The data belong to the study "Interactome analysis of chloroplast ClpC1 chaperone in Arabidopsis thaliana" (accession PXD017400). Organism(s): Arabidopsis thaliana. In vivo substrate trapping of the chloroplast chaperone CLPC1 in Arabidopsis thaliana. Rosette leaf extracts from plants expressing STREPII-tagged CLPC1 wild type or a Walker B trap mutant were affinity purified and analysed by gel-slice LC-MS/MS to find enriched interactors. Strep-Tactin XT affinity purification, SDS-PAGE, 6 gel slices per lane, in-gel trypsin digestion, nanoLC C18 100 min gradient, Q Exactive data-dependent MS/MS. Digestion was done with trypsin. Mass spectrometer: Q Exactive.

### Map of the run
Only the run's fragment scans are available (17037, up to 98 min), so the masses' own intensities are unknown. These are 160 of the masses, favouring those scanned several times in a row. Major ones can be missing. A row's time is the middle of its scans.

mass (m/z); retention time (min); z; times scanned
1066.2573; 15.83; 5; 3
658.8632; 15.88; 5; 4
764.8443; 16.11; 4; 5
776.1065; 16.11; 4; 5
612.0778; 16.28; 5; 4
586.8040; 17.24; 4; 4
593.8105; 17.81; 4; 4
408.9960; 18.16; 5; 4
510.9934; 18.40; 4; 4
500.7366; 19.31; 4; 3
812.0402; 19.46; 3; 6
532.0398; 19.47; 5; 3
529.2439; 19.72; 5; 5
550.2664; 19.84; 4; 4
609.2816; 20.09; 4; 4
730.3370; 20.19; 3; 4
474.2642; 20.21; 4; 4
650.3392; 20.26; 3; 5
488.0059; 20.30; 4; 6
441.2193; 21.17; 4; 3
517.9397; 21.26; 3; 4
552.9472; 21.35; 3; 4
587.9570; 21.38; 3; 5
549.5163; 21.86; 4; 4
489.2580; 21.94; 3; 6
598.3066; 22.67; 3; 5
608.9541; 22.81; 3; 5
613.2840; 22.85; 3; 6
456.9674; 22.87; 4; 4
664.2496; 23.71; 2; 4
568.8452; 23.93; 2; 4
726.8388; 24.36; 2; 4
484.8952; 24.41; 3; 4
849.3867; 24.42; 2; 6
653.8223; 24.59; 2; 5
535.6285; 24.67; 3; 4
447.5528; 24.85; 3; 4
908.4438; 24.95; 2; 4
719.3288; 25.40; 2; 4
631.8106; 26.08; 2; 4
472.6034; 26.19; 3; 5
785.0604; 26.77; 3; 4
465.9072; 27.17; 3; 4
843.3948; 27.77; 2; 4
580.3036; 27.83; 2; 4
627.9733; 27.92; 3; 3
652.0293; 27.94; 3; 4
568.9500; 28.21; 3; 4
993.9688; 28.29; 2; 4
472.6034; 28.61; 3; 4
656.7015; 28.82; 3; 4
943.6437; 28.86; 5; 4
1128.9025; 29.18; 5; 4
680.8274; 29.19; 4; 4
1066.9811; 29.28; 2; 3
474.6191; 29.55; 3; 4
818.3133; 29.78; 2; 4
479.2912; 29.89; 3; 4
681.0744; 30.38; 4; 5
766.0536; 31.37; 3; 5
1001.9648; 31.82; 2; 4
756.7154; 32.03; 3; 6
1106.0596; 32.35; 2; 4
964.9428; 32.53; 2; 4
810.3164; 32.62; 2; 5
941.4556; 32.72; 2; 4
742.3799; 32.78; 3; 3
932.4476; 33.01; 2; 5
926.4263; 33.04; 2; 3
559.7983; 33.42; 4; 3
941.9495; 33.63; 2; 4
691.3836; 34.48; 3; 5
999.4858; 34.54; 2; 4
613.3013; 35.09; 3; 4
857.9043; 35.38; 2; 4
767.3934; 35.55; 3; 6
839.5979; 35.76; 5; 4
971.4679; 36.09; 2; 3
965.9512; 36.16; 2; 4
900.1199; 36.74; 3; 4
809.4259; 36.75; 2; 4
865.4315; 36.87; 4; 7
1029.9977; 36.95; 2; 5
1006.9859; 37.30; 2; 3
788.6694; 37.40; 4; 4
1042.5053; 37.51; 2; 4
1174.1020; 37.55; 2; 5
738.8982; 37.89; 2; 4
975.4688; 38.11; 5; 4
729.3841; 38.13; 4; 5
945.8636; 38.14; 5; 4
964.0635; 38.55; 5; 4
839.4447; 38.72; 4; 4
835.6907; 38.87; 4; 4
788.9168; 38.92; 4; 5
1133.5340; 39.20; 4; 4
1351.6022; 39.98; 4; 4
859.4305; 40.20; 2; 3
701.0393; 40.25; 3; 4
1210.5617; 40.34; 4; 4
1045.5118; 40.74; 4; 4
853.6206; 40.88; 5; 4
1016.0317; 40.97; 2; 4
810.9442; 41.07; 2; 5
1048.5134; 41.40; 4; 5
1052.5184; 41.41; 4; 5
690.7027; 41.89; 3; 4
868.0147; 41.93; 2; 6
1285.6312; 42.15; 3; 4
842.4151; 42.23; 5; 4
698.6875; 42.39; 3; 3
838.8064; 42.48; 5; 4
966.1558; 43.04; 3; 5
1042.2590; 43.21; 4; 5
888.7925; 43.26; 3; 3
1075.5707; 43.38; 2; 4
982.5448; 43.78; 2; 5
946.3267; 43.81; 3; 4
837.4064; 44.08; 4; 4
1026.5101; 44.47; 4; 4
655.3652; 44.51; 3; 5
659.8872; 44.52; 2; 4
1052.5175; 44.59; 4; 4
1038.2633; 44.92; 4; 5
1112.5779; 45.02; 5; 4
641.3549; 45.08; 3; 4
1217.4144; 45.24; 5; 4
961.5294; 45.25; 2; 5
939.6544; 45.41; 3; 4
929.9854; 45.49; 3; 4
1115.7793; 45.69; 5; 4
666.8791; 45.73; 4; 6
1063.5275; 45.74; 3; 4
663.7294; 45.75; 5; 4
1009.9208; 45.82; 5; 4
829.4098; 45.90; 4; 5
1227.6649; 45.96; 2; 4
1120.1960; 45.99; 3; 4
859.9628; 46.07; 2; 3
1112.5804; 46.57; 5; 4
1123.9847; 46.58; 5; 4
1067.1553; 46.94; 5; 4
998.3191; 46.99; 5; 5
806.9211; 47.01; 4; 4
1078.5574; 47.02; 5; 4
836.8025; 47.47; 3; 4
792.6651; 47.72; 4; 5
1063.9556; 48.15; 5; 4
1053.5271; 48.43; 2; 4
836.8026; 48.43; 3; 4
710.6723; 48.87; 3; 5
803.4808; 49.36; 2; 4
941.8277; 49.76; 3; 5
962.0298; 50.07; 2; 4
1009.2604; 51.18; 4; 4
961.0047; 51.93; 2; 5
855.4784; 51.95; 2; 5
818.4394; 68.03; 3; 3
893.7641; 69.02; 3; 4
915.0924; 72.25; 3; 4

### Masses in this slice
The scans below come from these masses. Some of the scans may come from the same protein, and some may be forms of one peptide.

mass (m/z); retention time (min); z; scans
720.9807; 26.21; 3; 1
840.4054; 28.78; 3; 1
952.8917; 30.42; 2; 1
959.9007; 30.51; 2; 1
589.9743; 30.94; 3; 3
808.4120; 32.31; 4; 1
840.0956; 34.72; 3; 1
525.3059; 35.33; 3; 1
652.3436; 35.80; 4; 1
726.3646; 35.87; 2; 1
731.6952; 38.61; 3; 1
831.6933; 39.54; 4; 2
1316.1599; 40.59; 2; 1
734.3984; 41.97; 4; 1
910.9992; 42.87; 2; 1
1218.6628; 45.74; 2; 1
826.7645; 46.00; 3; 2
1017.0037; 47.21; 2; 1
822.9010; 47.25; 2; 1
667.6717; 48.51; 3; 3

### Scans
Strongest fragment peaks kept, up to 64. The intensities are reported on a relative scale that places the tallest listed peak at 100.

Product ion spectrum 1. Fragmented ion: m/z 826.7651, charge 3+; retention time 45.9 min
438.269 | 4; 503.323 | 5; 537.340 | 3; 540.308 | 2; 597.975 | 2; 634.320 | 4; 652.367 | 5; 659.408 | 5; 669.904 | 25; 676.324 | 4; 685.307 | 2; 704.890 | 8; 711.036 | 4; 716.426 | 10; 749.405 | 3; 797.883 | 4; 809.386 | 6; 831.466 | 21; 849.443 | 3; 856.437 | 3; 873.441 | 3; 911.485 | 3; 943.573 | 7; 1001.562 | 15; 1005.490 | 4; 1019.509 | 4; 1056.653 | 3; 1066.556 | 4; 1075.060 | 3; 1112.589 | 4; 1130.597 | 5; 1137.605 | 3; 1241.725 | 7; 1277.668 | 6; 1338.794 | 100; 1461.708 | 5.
Best candidate: SEIPIVQVDPVFEGLDGGVGSLVK with an aluminium ion in place of three protons (+23.958 Da); the site is not settled
Probability: 0.40
Not ruled out: none close
Protein: 5'-adenylylsulfate reductase 2, chloroplastic (APR2, P92981), if the peptide is right
Fragment ions: 438.269 = internal PIVQ; 503.323 = y5+; 537.340 = internal PIVQV; 540.308 = b5+; 659.408 = y7+; 676.324 = internal PIVQVD[Cation:Al]; 716.426 = y8+; 749.405 = b7-H2O+; 797.883 = y16-H2O++; 831.466 = y9+; 856.437 = y17++; 1001.562 = y11+; 1005.490 = b9+; 1066.556 = y21-NH3++; 1075.060 = y21++; 1112.589 = y12-H2O+; 1130.597 = y12+; 1277.668 = y13+

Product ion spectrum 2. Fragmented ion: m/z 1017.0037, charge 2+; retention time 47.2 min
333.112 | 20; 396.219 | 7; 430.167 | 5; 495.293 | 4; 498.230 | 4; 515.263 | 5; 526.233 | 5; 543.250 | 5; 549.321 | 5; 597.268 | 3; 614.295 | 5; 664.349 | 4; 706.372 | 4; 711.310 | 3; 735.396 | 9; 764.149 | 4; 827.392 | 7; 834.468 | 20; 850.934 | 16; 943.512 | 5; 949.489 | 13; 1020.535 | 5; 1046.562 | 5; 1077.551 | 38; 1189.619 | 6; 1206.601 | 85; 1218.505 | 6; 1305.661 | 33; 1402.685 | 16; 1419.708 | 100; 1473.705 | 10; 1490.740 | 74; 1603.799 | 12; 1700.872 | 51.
Best candidate: W[Dioxidation]NPLANVEGADVWNFLR
Probability: 0.90
Not ruled out: none close
Protein: 5'-adenylylsulfate reductase 2, chloroplastic (APR2, P92981)
Fragment ions: 430.167 = b3+; 495.293 = internal PLANV; 515.263 = a4+; 526.233 = b4-NH3+; 543.250 = b4+; 549.321 = y4+; 597.268 = b5-NH3+; 614.295 = b5+; 711.310 = b6-NH3+; 735.396 = y5+; 827.392 = b7+; 834.468 = y6+; 850.934 = y15++; 949.489 = y7+; 1020.535 = y8+; 1077.551 = y9+; 1206.601 = y10+; 1305.661 = y11+; 1402.685 = y12-NH3+; 1419.708 = y12+; 1473.705 = y13-NH3+; 1490.740 = y13+; 1603.799 = y14+; 1700.872 = y15+

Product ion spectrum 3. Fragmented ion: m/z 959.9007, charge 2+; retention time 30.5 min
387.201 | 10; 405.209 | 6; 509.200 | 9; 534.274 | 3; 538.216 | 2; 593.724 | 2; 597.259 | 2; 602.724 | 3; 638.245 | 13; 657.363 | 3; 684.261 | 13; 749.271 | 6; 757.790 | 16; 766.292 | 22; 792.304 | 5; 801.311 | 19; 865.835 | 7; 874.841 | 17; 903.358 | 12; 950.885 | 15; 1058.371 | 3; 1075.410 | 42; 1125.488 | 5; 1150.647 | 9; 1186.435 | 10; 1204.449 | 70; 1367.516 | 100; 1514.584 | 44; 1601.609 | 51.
Best candidate: GLFSFYEDGHQEC[Carbamidomethyl]C[Carbamidomethyl]R[Methyl]
Probability: 0.70
Not ruled out: GLFSFYEDGHQE[Methyl]C[Carbamidomethyl]C[Carbamidomethyl]R - 0.20
Too few site-determining ions to place the modification firmly.
Protein: 5'-adenylylsulfate reductase 2, chloroplastic (APR2, P92981) (or a close relative)
Fragment ions (top candidate): 387.201 = b4-H2O+; 405.209 = b4+; 509.200 = y3+; 534.274 = b5-H2O+; 538.216 = y8++; 593.724 = y9-H2O++; 602.724 = y9++; 638.245 = y4+; 684.261 = y10++; 749.271 = y5-NH3+; 757.790 = y11++; 766.292 = y5+; 792.304 = y12-H2O++; 801.311 = y12++; 865.835 = b14++; 874.841 = y13++; 903.358 = y6+; 950.885 = precursor-H2O++; 1058.371 = y8-NH3+; 1075.410 = y8+; 1186.435 = y9-H2O+; 1204.449 = y9+; 1367.516 = y10+; 1514.584 = y11+; 1601.609 = y12+

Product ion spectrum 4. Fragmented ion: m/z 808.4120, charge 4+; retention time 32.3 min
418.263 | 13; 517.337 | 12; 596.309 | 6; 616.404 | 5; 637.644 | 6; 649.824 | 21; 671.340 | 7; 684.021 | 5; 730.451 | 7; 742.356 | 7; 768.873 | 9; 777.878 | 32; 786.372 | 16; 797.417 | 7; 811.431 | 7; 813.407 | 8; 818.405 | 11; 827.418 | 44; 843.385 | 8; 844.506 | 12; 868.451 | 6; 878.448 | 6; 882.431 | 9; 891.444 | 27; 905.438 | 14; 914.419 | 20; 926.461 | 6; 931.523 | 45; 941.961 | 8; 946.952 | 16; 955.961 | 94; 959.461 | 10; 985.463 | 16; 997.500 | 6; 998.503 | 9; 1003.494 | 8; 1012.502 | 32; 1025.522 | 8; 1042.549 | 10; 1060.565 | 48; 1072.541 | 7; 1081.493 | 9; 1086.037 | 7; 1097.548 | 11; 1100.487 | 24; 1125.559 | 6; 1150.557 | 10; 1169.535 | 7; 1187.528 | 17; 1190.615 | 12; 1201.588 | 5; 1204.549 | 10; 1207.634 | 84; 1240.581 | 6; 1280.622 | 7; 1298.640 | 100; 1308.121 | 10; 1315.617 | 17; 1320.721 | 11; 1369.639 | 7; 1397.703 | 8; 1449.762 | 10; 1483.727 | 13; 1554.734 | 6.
Best candidate: GNIKEEDGAADSKPAAVQEIFESNNVVALSK
Probability: 0.99
Not ruled out: none close
Protein: 5'-adenylylsulfate reductase 2, chloroplastic (APR2, P92981)
Fragment ions: 418.263 = y4+; 517.337 = y5+; 596.309 = internal PAAVQE; 616.404 = y6+; 637.644 = b19+++; 671.340 = b6+; 730.451 = y7+; 742.356 = b15++; 768.873 = b16-H2O++; 777.878 = b16++; 786.372 = b7+; 818.405 = b17-H2O++; 827.418 = b17++; 843.385 = b8+; 882.431 = b18-H2O++; 891.444 = b18++; 905.438 = b26+++; 914.419 = b9+; 931.523 = y9+; 946.952 = b19-H2O++; 955.961 = b19++; 985.463 = b10+; 1003.494 = b20-H2O++; 1012.502 = b20++; 1042.549 = y10-H2O+; 1060.565 = y10+; 1086.037 = b21++; 1100.487 = b11+; 1150.557 = b22++; 1187.528 = b12+; 1190.615 = y11-NH3+; 1207.634 = y11+; 1308.121 = b25++; 1315.617 = b13+; 1320.721 = y12+; 1449.762 = y13+; 1554.734 = b16+

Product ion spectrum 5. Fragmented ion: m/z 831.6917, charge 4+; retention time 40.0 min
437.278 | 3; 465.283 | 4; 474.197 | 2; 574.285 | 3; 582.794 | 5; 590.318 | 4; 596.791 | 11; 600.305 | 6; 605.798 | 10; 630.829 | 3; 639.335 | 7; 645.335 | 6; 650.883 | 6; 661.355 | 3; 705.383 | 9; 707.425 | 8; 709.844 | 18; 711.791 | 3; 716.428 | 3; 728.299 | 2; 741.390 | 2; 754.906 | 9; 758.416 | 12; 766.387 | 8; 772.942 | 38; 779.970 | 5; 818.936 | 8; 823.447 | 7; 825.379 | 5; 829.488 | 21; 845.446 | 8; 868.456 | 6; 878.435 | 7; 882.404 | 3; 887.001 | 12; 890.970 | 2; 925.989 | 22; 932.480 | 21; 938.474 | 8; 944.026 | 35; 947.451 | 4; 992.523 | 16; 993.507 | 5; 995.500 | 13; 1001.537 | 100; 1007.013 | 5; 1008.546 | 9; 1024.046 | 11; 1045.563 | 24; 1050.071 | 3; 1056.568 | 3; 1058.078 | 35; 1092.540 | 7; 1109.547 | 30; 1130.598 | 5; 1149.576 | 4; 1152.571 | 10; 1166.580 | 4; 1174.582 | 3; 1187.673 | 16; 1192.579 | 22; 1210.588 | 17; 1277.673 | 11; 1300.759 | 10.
Best candidate: KDQSPGTRSEIPIVQVDPVFEGLDGGVGSLVK
Probability: 0.90
Not ruled out: none close
Protein: 5'-adenylylsulfate reductase 2, chloroplastic (APR2, P92981)
Fragment ions: 600.305 = b11++; 630.829 = y13-NH3++; 639.335 = y13++; 705.383 = b13++; 716.428 = y8+; 754.906 = b14++; 818.936 = b15++; 925.989 = b17++; 1024.046 = b19++; 1130.598 = y12+; 1277.673 = y13+
Probable co-eluting peptide: IITHPNFNGNTLDNDIM[Oxidation]LIKLSSPATLNSR (4+, m/z 832.18): 465.283 = b4+; 758.416 = y7+; 823.447 = b7+; 845.446 = y8+; 932.480 = y9+; 1045.563 = y10+

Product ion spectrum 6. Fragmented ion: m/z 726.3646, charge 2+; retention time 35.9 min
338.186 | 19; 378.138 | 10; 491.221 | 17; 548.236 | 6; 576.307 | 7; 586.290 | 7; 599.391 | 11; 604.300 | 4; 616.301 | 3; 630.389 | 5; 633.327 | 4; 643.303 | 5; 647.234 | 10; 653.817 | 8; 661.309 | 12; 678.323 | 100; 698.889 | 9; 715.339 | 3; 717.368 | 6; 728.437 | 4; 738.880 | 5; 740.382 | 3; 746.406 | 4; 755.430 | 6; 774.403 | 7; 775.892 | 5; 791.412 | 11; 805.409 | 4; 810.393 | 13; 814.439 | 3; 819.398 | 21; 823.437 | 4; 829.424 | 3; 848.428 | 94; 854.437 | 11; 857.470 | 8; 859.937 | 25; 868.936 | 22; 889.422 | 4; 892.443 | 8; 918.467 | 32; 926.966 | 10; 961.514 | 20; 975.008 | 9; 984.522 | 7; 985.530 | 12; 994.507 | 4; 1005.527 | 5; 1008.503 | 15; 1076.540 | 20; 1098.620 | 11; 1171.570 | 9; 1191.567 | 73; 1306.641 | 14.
Best candidate: LFDDIGIPQDYR
Probability: 0.99
Not ruled out: none close
Protein: Catalase-2 (CAT2, P25819) (or a close relative)
Fragment ions: 338.186 = y2+; 576.307 = a5+; 586.290 = b5-H2O+; 604.300 = b5+; 678.323 = y5+; 746.406 = a7+; 774.403 = b7+; 791.412 = y6+; 848.428 = y7+; 961.514 = y8+; 1076.540 = y9+; 1191.567 = y10+

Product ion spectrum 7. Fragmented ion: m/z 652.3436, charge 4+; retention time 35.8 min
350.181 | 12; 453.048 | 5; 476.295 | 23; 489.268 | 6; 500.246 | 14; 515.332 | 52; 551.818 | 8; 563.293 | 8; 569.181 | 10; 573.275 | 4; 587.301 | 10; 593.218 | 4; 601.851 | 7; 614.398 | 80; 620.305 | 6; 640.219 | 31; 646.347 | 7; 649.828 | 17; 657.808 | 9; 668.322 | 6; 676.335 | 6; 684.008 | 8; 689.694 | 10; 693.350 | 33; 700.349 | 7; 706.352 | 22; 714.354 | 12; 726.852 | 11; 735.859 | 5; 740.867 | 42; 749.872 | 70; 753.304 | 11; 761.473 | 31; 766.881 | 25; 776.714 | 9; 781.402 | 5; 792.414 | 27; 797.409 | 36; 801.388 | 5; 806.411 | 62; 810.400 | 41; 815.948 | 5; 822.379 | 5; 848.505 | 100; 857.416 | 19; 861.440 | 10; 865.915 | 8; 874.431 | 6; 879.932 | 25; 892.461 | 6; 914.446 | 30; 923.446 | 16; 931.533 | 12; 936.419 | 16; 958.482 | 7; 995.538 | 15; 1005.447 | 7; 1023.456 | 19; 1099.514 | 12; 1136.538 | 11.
Best candidate: AIKYPSEHRDVDSLM[Oxidation]SFVNLLR
Probability: 0.90
Not ruled out: none close
Protein: 5'-adenylylsulfate reductase 2, chloroplastic (APR2, P92981)
Fragment ions: 476.295 = b4+; 489.268 = y8-H2O++; 500.246 = b13+++; 515.332 = y4+; 614.398 = y5+; 706.352 = b12++; 740.867 = b13-H2O++; 749.872 = b13++; 761.473 = y6+; 797.409 = b14-H2O++; 806.411 = b14++; 848.505 = y7+; 879.932 = b15++; 914.446 = b16-H2O++; 923.446 = b16++; 931.533 = y8-CH4SO+; 995.538 = y8+

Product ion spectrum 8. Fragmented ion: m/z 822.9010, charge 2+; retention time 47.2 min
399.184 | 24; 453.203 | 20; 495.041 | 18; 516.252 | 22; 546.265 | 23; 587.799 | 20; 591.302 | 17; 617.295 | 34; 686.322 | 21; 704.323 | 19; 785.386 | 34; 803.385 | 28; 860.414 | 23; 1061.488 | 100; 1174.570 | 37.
Best candidate: TPAEFASVGSNIFGTF
Probability: 0.99
Not ruled out: none close
Protein: Glutathione S-transferase DHAR1, mitochondrial (DHAR1, Q9FWR4)
Fragment ions: 399.184 = b4+; 546.265 = b5+; 617.295 = b6+; 686.322 = b7-H2O+; 704.323 = b7+; 785.386 = y7+; 803.385 = b8+; 860.414 = b9+; 1061.488 = b11+; 1174.570 = b12+

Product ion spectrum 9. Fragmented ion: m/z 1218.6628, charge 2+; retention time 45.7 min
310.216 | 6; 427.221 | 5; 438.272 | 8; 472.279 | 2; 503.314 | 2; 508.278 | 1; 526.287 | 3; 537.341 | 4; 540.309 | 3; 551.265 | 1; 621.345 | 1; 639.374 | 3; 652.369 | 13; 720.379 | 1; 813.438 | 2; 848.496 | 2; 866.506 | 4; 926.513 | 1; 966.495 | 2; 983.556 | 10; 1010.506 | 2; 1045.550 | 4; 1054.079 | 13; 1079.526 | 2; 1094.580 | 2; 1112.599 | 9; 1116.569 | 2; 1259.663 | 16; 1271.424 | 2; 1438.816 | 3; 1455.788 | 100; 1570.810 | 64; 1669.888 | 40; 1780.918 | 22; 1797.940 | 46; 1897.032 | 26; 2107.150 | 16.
Best candidate: SEIPIVQVDPVFEGLD[Dehydrated]GGVGSLVK
Probability: 0.80
Not ruled out: none close
Protein: 5'-adenylylsulfate reductase 2, chloroplastic (APR2, P92981), if the peptide is right
Fragment ions: 310.216 = internal PIV; 427.221 = b4+; 438.272 = internal PIVQ; 503.314 = y5+; 537.341 = internal PIVQV; 540.309 = b5+; 639.374 = b6+; 652.369 = internal PIVQVD; 813.438 = y9+; 848.496 = b8-H2O+; 866.506 = b8+; 983.556 = y11+; 1054.079 = y21++; 1094.580 = y12-H2O+; 1112.599 = y12+; 1259.663 = y13+; 1455.788 = y15+; 1570.810 = y16+; 1669.888 = y17+; 1780.918 = y18-NH3+; 1797.940 = y18+; 1897.032 = y19+; 2107.150 = y21+

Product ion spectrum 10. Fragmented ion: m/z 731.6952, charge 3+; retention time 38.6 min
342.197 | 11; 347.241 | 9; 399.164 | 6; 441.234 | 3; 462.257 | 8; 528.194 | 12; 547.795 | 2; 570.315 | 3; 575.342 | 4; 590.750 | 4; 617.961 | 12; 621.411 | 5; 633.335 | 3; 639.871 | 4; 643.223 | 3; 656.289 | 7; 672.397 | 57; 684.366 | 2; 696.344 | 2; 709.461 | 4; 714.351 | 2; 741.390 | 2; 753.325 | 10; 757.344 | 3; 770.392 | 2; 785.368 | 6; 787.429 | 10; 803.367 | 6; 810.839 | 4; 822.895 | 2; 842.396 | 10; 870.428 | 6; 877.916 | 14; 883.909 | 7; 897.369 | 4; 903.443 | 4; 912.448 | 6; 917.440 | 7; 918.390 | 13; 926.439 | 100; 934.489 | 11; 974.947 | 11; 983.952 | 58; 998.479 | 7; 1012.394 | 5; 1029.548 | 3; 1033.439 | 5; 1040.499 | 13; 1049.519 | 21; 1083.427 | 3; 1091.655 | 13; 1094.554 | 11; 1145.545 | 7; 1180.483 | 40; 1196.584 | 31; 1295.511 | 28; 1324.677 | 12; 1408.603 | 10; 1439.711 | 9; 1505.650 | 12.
Best candidate: IIDPADEDKFDFDPLDVTK
Probability: 0.99
Not ruled out: none close
Protein: Catalase-2 (CAT2, P25819)
Fragment ions: 462.257 = y4+; 528.194 = internal PADED; 575.342 = y5+; 617.961 = y16+++; 656.289 = internal PADEDK; 672.397 = y6+; 770.392 = y7-NH3+; 787.429 = y7+; 842.396 = y14++; 877.916 = y15++; 917.440 = y16-H2O++; 926.439 = y16++; 934.489 = y8+; 974.947 = y17-H2O++; 983.952 = y17++; 1040.499 = y18++; 1049.519 = y9+; 1196.584 = y10+; 1324.677 = y11+; 1439.711 = y12+

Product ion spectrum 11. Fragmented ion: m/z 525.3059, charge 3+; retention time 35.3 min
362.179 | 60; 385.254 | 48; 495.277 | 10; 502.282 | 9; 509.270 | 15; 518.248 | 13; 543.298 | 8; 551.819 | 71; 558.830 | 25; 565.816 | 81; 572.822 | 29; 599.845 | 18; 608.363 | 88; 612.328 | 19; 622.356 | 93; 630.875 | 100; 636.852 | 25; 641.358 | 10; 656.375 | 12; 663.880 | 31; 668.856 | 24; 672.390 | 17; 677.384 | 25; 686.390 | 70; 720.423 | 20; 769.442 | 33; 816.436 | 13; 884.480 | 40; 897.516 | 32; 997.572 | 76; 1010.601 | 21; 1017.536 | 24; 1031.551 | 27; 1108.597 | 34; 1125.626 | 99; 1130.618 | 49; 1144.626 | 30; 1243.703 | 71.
Best candidate: VFDIKREELLQLA
Probability: 0.90
Not ruled out: none close
Protein: 4-hydroxy-3-methylbut-2-enyl diphosphate reductase, chloroplastic (ISPH, Q94B35)
Fragment ions: 509.270 = b8++; 565.816 = b9++; 622.356 = b10++; 677.384 = b11-H2O++; 686.390 = b11++; 1017.536 = b8+; 1130.618 = b9+; 1243.703 = b10+

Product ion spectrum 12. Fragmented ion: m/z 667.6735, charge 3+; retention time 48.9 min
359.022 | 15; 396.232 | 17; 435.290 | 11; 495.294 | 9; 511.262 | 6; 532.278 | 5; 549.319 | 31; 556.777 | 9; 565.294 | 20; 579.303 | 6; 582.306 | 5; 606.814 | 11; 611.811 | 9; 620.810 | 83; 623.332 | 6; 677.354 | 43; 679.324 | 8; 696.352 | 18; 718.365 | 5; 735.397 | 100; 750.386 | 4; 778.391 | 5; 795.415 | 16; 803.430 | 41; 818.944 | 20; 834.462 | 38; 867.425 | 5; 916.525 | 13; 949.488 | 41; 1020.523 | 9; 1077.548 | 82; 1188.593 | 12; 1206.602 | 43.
Against scan 2, the neutral mass is about 31.99 Da lighter. The peaks in common include scan 2's y4+, y5+, y6+, y7+, y8+, y9+ and y10+. Moved by the same mass: scan 2's b4+ to 511.262, b5+ to 582.306, b7+ to 795.415.
Best candidate: WNPLANVEGADVWNFLR
Probability: 0.99
Not ruled out: none close
Protein: 5'-adenylylsulfate reductase 2, chloroplastic (APR2, P92981)
Fragment ions: 495.294 = internal PLANV; 511.262 = b4+; 532.278 = y4-NH3+; 549.319 = y4+; 582.306 = b5+; 679.324 = b6-NH3+; 696.352 = b6+; 718.365 = y5-NH3+; 735.397 = y5+; 778.391 = b7-NH3+; 795.415 = b7+; 834.462 = y6+; 949.488 = y7+; 1020.523 = y8+; 1077.548 = y9+; 1188.593 = y10-H2O+; 1206.602 = y10+

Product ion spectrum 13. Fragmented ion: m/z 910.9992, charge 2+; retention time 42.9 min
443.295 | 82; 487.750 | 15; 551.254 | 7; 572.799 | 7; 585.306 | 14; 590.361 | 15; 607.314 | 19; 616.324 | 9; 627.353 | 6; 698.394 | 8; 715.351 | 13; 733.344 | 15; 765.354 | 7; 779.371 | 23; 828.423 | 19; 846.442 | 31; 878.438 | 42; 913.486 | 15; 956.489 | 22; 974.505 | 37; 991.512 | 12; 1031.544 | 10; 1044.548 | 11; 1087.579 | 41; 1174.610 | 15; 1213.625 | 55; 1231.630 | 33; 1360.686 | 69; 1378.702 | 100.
Best candidate: EFAKQELQLGSFPTIL
Probability: 0.90
Not ruled out: none close
Protein: 5'-adenylylsulfate reductase 2, chloroplastic (APR2, P92981) (or a close relative)
Fragment ions: 487.750 = b8++; 572.799 = b10++; 590.361 = y5+; 607.314 = b11-H2O++; 616.324 = b11++; 715.351 = b6-H2O+; 733.344 = b6+; 828.423 = b7-H2O+; 846.442 = b7+; 956.489 = b8-H2O+; 974.505 = b8+; 1087.579 = b9+; 1213.625 = b11-H2O+; 1231.630 = b11+; 1360.686 = b12-H2O+; 1378.702 = b12+

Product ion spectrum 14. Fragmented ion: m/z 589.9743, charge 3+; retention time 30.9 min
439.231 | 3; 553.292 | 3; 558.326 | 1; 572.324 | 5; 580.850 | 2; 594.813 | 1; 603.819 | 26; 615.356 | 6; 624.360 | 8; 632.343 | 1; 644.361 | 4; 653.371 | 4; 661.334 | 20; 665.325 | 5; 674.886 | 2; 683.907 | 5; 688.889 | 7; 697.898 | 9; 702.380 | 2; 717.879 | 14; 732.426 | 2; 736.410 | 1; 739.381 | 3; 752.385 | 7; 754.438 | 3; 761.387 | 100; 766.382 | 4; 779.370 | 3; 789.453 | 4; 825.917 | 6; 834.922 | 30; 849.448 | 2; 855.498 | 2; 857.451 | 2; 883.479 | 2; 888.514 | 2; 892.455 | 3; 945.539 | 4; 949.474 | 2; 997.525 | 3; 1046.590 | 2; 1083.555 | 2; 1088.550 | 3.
Best candidate: VFSLDTGRLNPETYR
Probability: 0.99
Not ruled out: none close
Protein: 5'-adenylylsulfate reductase 2, chloroplastic (APR2, P92981) (or a close relative)
Fragment ions: 439.231 = y3+; 553.292 = y9++; 594.813 = y10-H2O++; 603.819 = y10++; 661.334 = y11++; 665.325 = y5+; 717.879 = y12++; 752.385 = y13-H2O++; 761.387 = y13++; 779.370 = y6+; 825.917 = y14-H2O++; 834.922 = y14++; 892.455 = y7+; 1088.550 = y9-NH3+

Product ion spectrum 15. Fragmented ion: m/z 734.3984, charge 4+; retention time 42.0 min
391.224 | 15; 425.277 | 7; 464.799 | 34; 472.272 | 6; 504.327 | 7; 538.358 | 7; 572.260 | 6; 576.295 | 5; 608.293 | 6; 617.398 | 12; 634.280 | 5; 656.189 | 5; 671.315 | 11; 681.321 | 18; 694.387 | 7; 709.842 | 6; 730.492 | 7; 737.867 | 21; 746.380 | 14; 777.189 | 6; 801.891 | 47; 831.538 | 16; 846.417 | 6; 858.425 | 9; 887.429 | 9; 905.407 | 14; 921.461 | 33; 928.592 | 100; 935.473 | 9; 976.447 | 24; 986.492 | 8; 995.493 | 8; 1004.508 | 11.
Best candidate: ADGEQKEFAKQELQLGSFPTILLFPK
Probability: 0.90
Not ruled out: none close
Protein: 5'-adenylylsulfate reductase 2, chloroplastic (APR2, P92981)
Fragment ions: 425.277 = internal PTIL; 464.799 = y8++; 504.327 = y4+; 608.293 = b11-NH3++; 617.398 = y5+; 681.321 = b12++; 730.492 = y6+; 737.867 = b13++; 801.891 = b14++; 831.538 = y7+; 858.425 = b15++; 905.407 = b8+; 921.461 = b17-H2O++; 928.592 = y8+; 976.447 = b9+; 995.493 = b18-NH3++

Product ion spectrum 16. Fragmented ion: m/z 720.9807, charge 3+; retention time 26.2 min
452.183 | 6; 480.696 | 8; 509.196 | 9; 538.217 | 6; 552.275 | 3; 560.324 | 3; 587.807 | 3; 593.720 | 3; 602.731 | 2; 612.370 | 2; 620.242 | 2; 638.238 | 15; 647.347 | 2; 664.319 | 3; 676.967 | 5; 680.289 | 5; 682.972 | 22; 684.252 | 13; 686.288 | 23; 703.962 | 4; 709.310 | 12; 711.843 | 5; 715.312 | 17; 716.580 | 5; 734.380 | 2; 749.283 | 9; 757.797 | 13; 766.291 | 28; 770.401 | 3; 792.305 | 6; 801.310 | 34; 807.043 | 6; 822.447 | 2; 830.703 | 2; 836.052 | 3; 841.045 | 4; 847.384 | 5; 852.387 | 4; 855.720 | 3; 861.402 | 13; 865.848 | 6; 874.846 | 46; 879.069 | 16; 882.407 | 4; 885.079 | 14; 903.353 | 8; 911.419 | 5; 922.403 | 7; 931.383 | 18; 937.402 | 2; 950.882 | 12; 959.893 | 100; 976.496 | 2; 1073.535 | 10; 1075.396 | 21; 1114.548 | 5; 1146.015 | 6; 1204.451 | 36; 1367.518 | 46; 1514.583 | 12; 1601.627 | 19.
Best candidate: NKGLFSFYEDGHQEC[Carbamidomethyl]C[Carbamidomethyl]R[Methyl]
Probability: 0.75
Not ruled out: NKGLFSFYEDGHQE[Methyl]C[Carbamidomethyl]C[Carbamidomethyl]R - 0.15
Too few site-determining ions to place the modification firmly.
Protein: 5'-adenylylsulfate reductase 2, chloroplastic (APR2, P92981) (or a close relative)
Fragment ions (top candidate): 452.183 = y6++; 480.696 = y7++; 509.196 = y3+; 560.324 = b5+; 593.720 = y9-H2O++; 602.731 = y9++; 638.238 = y4+; 647.347 = b6+; 684.252 = y10++; 715.312 = precursor-NH3+++; 749.283 = y5-NH3+; 757.797 = y11++; 766.291 = y5+; 792.305 = y12-H2O++; 801.310 = y12++; 865.848 = y13-H2O++; 874.846 = y13++; 903.353 = y6+; 931.383 = y14++; 950.882 = y15-H2O++; 959.893 = y15++; 1075.396 = y8+; 1204.451 = y9+; 1367.518 = y10+; 1514.583 = y11+; 1601.627 = y12+

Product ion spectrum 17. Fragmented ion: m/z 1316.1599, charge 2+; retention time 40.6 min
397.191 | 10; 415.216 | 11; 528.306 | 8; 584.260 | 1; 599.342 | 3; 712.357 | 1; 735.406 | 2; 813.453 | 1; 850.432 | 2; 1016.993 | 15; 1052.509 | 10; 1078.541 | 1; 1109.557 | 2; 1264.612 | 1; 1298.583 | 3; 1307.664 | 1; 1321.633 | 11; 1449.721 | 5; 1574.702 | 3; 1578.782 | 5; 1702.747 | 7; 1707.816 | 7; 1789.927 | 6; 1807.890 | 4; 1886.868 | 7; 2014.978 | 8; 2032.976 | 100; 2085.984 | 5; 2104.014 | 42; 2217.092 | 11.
Best candidate: [Acetyl]-ASTLIAPEVEEKGGEVEDFEQLAK
Probability: 0.35
Not ruled out: none close
Protein: 5'-adenylylsulfate reductase 2, chloroplastic (APR2, P92981), if the peptide is right
Fragment ions: 415.216 = b4+; 528.306 = b5+; 584.260 = internal PEVEE; 599.342 = b6+; 712.357 = internal PEVEEK; 735.406 = y6+; 850.432 = y7+; 1016.993 = y18++; 1052.509 = y19++; 1078.541 = y9+; 1264.612 = y11+; 1321.633 = y12+; 1449.721 = y13+; 1578.782 = y14+; 1707.816 = y15+; 2014.978 = y18-H2O+; 2032.976 = y18+; 2085.984 = y19-H2O+; 2104.014 = y19+; 2217.092 = y20+

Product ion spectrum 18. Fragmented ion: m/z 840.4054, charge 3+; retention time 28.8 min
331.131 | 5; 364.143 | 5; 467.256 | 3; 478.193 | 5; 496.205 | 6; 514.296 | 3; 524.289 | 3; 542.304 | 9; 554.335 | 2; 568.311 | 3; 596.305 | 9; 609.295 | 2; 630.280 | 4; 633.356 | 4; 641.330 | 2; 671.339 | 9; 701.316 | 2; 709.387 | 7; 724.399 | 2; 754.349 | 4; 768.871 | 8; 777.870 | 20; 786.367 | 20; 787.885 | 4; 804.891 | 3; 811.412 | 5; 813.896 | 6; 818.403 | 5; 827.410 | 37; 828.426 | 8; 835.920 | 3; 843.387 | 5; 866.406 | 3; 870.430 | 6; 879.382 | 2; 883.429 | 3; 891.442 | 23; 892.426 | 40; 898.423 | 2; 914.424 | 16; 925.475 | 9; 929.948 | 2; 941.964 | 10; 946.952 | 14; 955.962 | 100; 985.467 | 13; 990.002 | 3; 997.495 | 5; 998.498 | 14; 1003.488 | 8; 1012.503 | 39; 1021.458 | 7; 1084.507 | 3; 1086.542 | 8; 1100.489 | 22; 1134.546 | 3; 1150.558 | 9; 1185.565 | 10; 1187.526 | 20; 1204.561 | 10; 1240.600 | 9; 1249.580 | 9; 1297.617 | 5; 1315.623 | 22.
Compared with scan 4, this peptide measures about 711.42 Da lighter. Recurring here: scan 4's b12+, b13+, b16++, b17++, b18++, b19++, b20++ and b22++. Moved by the same mass: scan 4's y11+ to 496.205 (y4+ here), y12+ to 609.295 (y5+ here).
Best candidate: GNIKEEDGAADSKPAAVQEIFESN
Probability: 0.99
Not ruled out: none close
Protein: 5'-adenylylsulfate reductase 2, chloroplastic (APR2, P92981)
Fragment ions: 478.193 = y4-H2O+; 496.205 = y4+; 524.289 = b5-H2O+; 596.305 = internal PAAVQE; 609.295 = y5+; 671.339 = b6+; 768.871 = b16-H2O++; 777.870 = b16++; 786.367 = b7+; 818.403 = b17-H2O++; 827.410 = b17++; 843.387 = b8+; 891.442 = b18++; 914.424 = b9+; 946.952 = b19-H2O++; 955.962 = b19++; 985.467 = b10+; 1003.488 = b20-H2O++; 1012.503 = b20++; 1100.489 = b11+; 1150.558 = b22++; 1185.565 = b23-NH3++; 1187.526 = b12+; 1297.617 = b13-H2O+; 1315.623 = b13+

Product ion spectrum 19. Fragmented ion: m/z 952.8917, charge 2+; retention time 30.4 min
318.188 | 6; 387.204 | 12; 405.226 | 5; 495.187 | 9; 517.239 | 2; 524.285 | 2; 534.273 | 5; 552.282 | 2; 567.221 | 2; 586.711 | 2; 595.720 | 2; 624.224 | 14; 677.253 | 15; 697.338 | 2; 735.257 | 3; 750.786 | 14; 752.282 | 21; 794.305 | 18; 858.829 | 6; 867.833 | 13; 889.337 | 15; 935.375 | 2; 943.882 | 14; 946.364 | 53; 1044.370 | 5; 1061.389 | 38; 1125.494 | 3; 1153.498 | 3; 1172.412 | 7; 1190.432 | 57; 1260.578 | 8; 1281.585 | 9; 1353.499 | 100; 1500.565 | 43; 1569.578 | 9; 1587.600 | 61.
Best candidate: GLFSFYEDGHQEC[Carbamidomethyl]C[Carbamidomethyl]R
Probability: 0.99
Not ruled out: none close
Protein: 5'-adenylylsulfate reductase 2, chloroplastic (APR2, P92981) (or a close relative)
Fragment ions: 387.204 = b4-H2O+; 524.285 = a5+; 534.273 = b5-H2O+; 552.282 = b5+; 586.711 = y9-H2O++; 595.720 = y9++; 624.224 = y4+; 677.253 = y10++; 697.338 = b6-H2O+; 735.257 = y5-NH3+; 750.786 = y11++; 752.282 = y5+; 794.305 = y12++; 858.829 = y13-H2O++; 867.833 = y13++; 889.337 = y6+; 943.882 = precursor-H2O++; 946.364 = y7+; 1044.370 = y8-NH3+; 1061.389 = y8+; 1125.494 = a10+; 1153.498 = b10+; 1172.412 = y9-H2O+; 1190.432 = y9+; 1353.499 = y10+; 1500.565 = y11+; 1569.578 = y12-H2O+; 1587.600 = y12+

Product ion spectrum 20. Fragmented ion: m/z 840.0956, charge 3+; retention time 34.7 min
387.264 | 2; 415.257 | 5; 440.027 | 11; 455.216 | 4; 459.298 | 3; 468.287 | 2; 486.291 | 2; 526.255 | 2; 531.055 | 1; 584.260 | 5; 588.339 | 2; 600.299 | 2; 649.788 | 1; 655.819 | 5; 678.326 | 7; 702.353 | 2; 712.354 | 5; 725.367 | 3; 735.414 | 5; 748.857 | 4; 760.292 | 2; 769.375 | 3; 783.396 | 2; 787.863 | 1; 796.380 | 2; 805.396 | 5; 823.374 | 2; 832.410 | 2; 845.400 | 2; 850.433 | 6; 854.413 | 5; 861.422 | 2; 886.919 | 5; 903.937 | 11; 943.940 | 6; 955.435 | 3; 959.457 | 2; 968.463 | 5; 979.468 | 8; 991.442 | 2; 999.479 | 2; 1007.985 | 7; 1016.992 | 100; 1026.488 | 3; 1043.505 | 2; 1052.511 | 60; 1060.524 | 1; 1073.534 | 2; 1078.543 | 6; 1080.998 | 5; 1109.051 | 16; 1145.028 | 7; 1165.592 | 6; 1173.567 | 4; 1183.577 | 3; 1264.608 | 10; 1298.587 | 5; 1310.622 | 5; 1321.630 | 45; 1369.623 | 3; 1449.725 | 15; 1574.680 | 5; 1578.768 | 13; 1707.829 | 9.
Best candidate: STLIAPEVEEKGGEVEDFEQLAK
Probability: 0.99
Not ruled out: none close
Protein: 5'-adenylylsulfate reductase 2, chloroplastic (APR2, P92981)
Fragment ions: 387.264 = a4+; 415.257 = b4+; 455.216 = internal PEVE; 459.298 = y4+; 468.287 = b5-H2O+; 486.291 = b5+; 584.260 = internal PEVEE; 588.339 = y5+; 712.354 = b14-NH3++; 725.367 = y13++; 735.414 = y6+; 845.400 = y15-H2O++; 850.433 = y7+; 854.413 = y15++; 903.937 = y16++; 959.457 = y17-H2O++; 968.463 = y17++; 979.468 = y8+; 1007.985 = y18-H2O++; 1016.992 = y18++; 1043.505 = y19-H2O++; 1052.511 = y19++; 1060.524 = y9-H2O+; 1078.543 = y9+; 1109.051 = y20++; 1165.592 = y21++; 1264.608 = y11+; 1321.630 = y12+; 1449.725 = y13+; 1578.768 = y14+; 1707.829 = y15+

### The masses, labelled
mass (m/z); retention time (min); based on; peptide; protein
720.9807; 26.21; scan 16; NKGLFSFYEDGHQEC[Carbamidomethyl]C[Carbamidomethyl]R[Methyl] (site uncertain); APR2 (or a close relative)
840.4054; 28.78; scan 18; GNIKEEDGAADSKPAAVQEIFESN; APR2
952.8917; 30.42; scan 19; GLFSFYEDGHQEC[Carbamidomethyl]C[Carbamidomethyl]R; APR2 (or a close relative)
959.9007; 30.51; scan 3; GLFSFYEDGHQEC[Carbamidomethyl]C[Carbamidomethyl]R[Methyl] (site uncertain); APR2 (or a close relative)
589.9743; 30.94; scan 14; VFSLDTGRLNPETYR; APR2 (or a close relative)
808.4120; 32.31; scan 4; GNIKEEDGAADSKPAAVQEIFESNNVVALSK; APR2
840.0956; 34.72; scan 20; STLIAPEVEEKGGEVEDFEQLAK; APR2
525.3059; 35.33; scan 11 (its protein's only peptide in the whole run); VFDIKREELLQLA; ISPH (rests on one peptide)
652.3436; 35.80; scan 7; AIKYPSEHRDVDSLM[Oxidation]SFVNLLR; APR2
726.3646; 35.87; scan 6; LFDDIGIPQDYR; CAT2 (or a close relative)
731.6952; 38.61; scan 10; IIDPADEDKFDFDPLDVTK; CAT2
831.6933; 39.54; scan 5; KDQSPGTRSEIPIVQVDPVFEGLDGGVGSLVK; APR2
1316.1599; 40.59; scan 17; [Acetyl]-ASTLIAPEVEEKGGEVEDFEQLAK (only a guess); APR2, if the peptide is right
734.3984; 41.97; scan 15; ADGEQKEFAKQELQLGSFPTILLFPK; APR2
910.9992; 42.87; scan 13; EFAKQELQLGSFPTIL; APR2 (or a close relative)
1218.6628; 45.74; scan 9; SEIPIVQVDPVFEGLD[Dehydrated]GGVGSLVK (uncertain); APR2, if the peptide is right
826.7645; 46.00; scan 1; SEIPIVQVDPVFEGLDGGVGSLVK with an aluminium ion in place of three protons (+23.958 Da) (unlocalised) (only a guess); APR2, if the peptide is right
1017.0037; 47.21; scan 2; W[Dioxidation]NPLANVEGADVWNFLR; APR2
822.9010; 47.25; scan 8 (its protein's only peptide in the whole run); TPAEFASVGSNIFGTF; DHAR1 (rests on one peptide)
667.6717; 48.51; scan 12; WNPLANVEGADVWNFLR; APR2

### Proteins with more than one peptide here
- Scans 2, 3, 4, 5, 7, 12, 13, 14, 15, 16, 18, 19 and 20: 11 peptides of 5'-adenylylsulfate reductase 2, chloroplastic (APR2, P92981). These scans cover residues 68-90, 137-151, 180-196, 219-267, 319-349, 403-428 and 433-454 of its 454 residues. 4 of the peptides could also come from a close relative. Scans 1, 9 and 17 may belong here too.
- Scans 6 and 10: 2 peptides of Catalase-2 (CAT2, P25819). These scans cover residues 189-200 and 273-291 of its 492 residues. 1 of the peptides could also come from a close relative.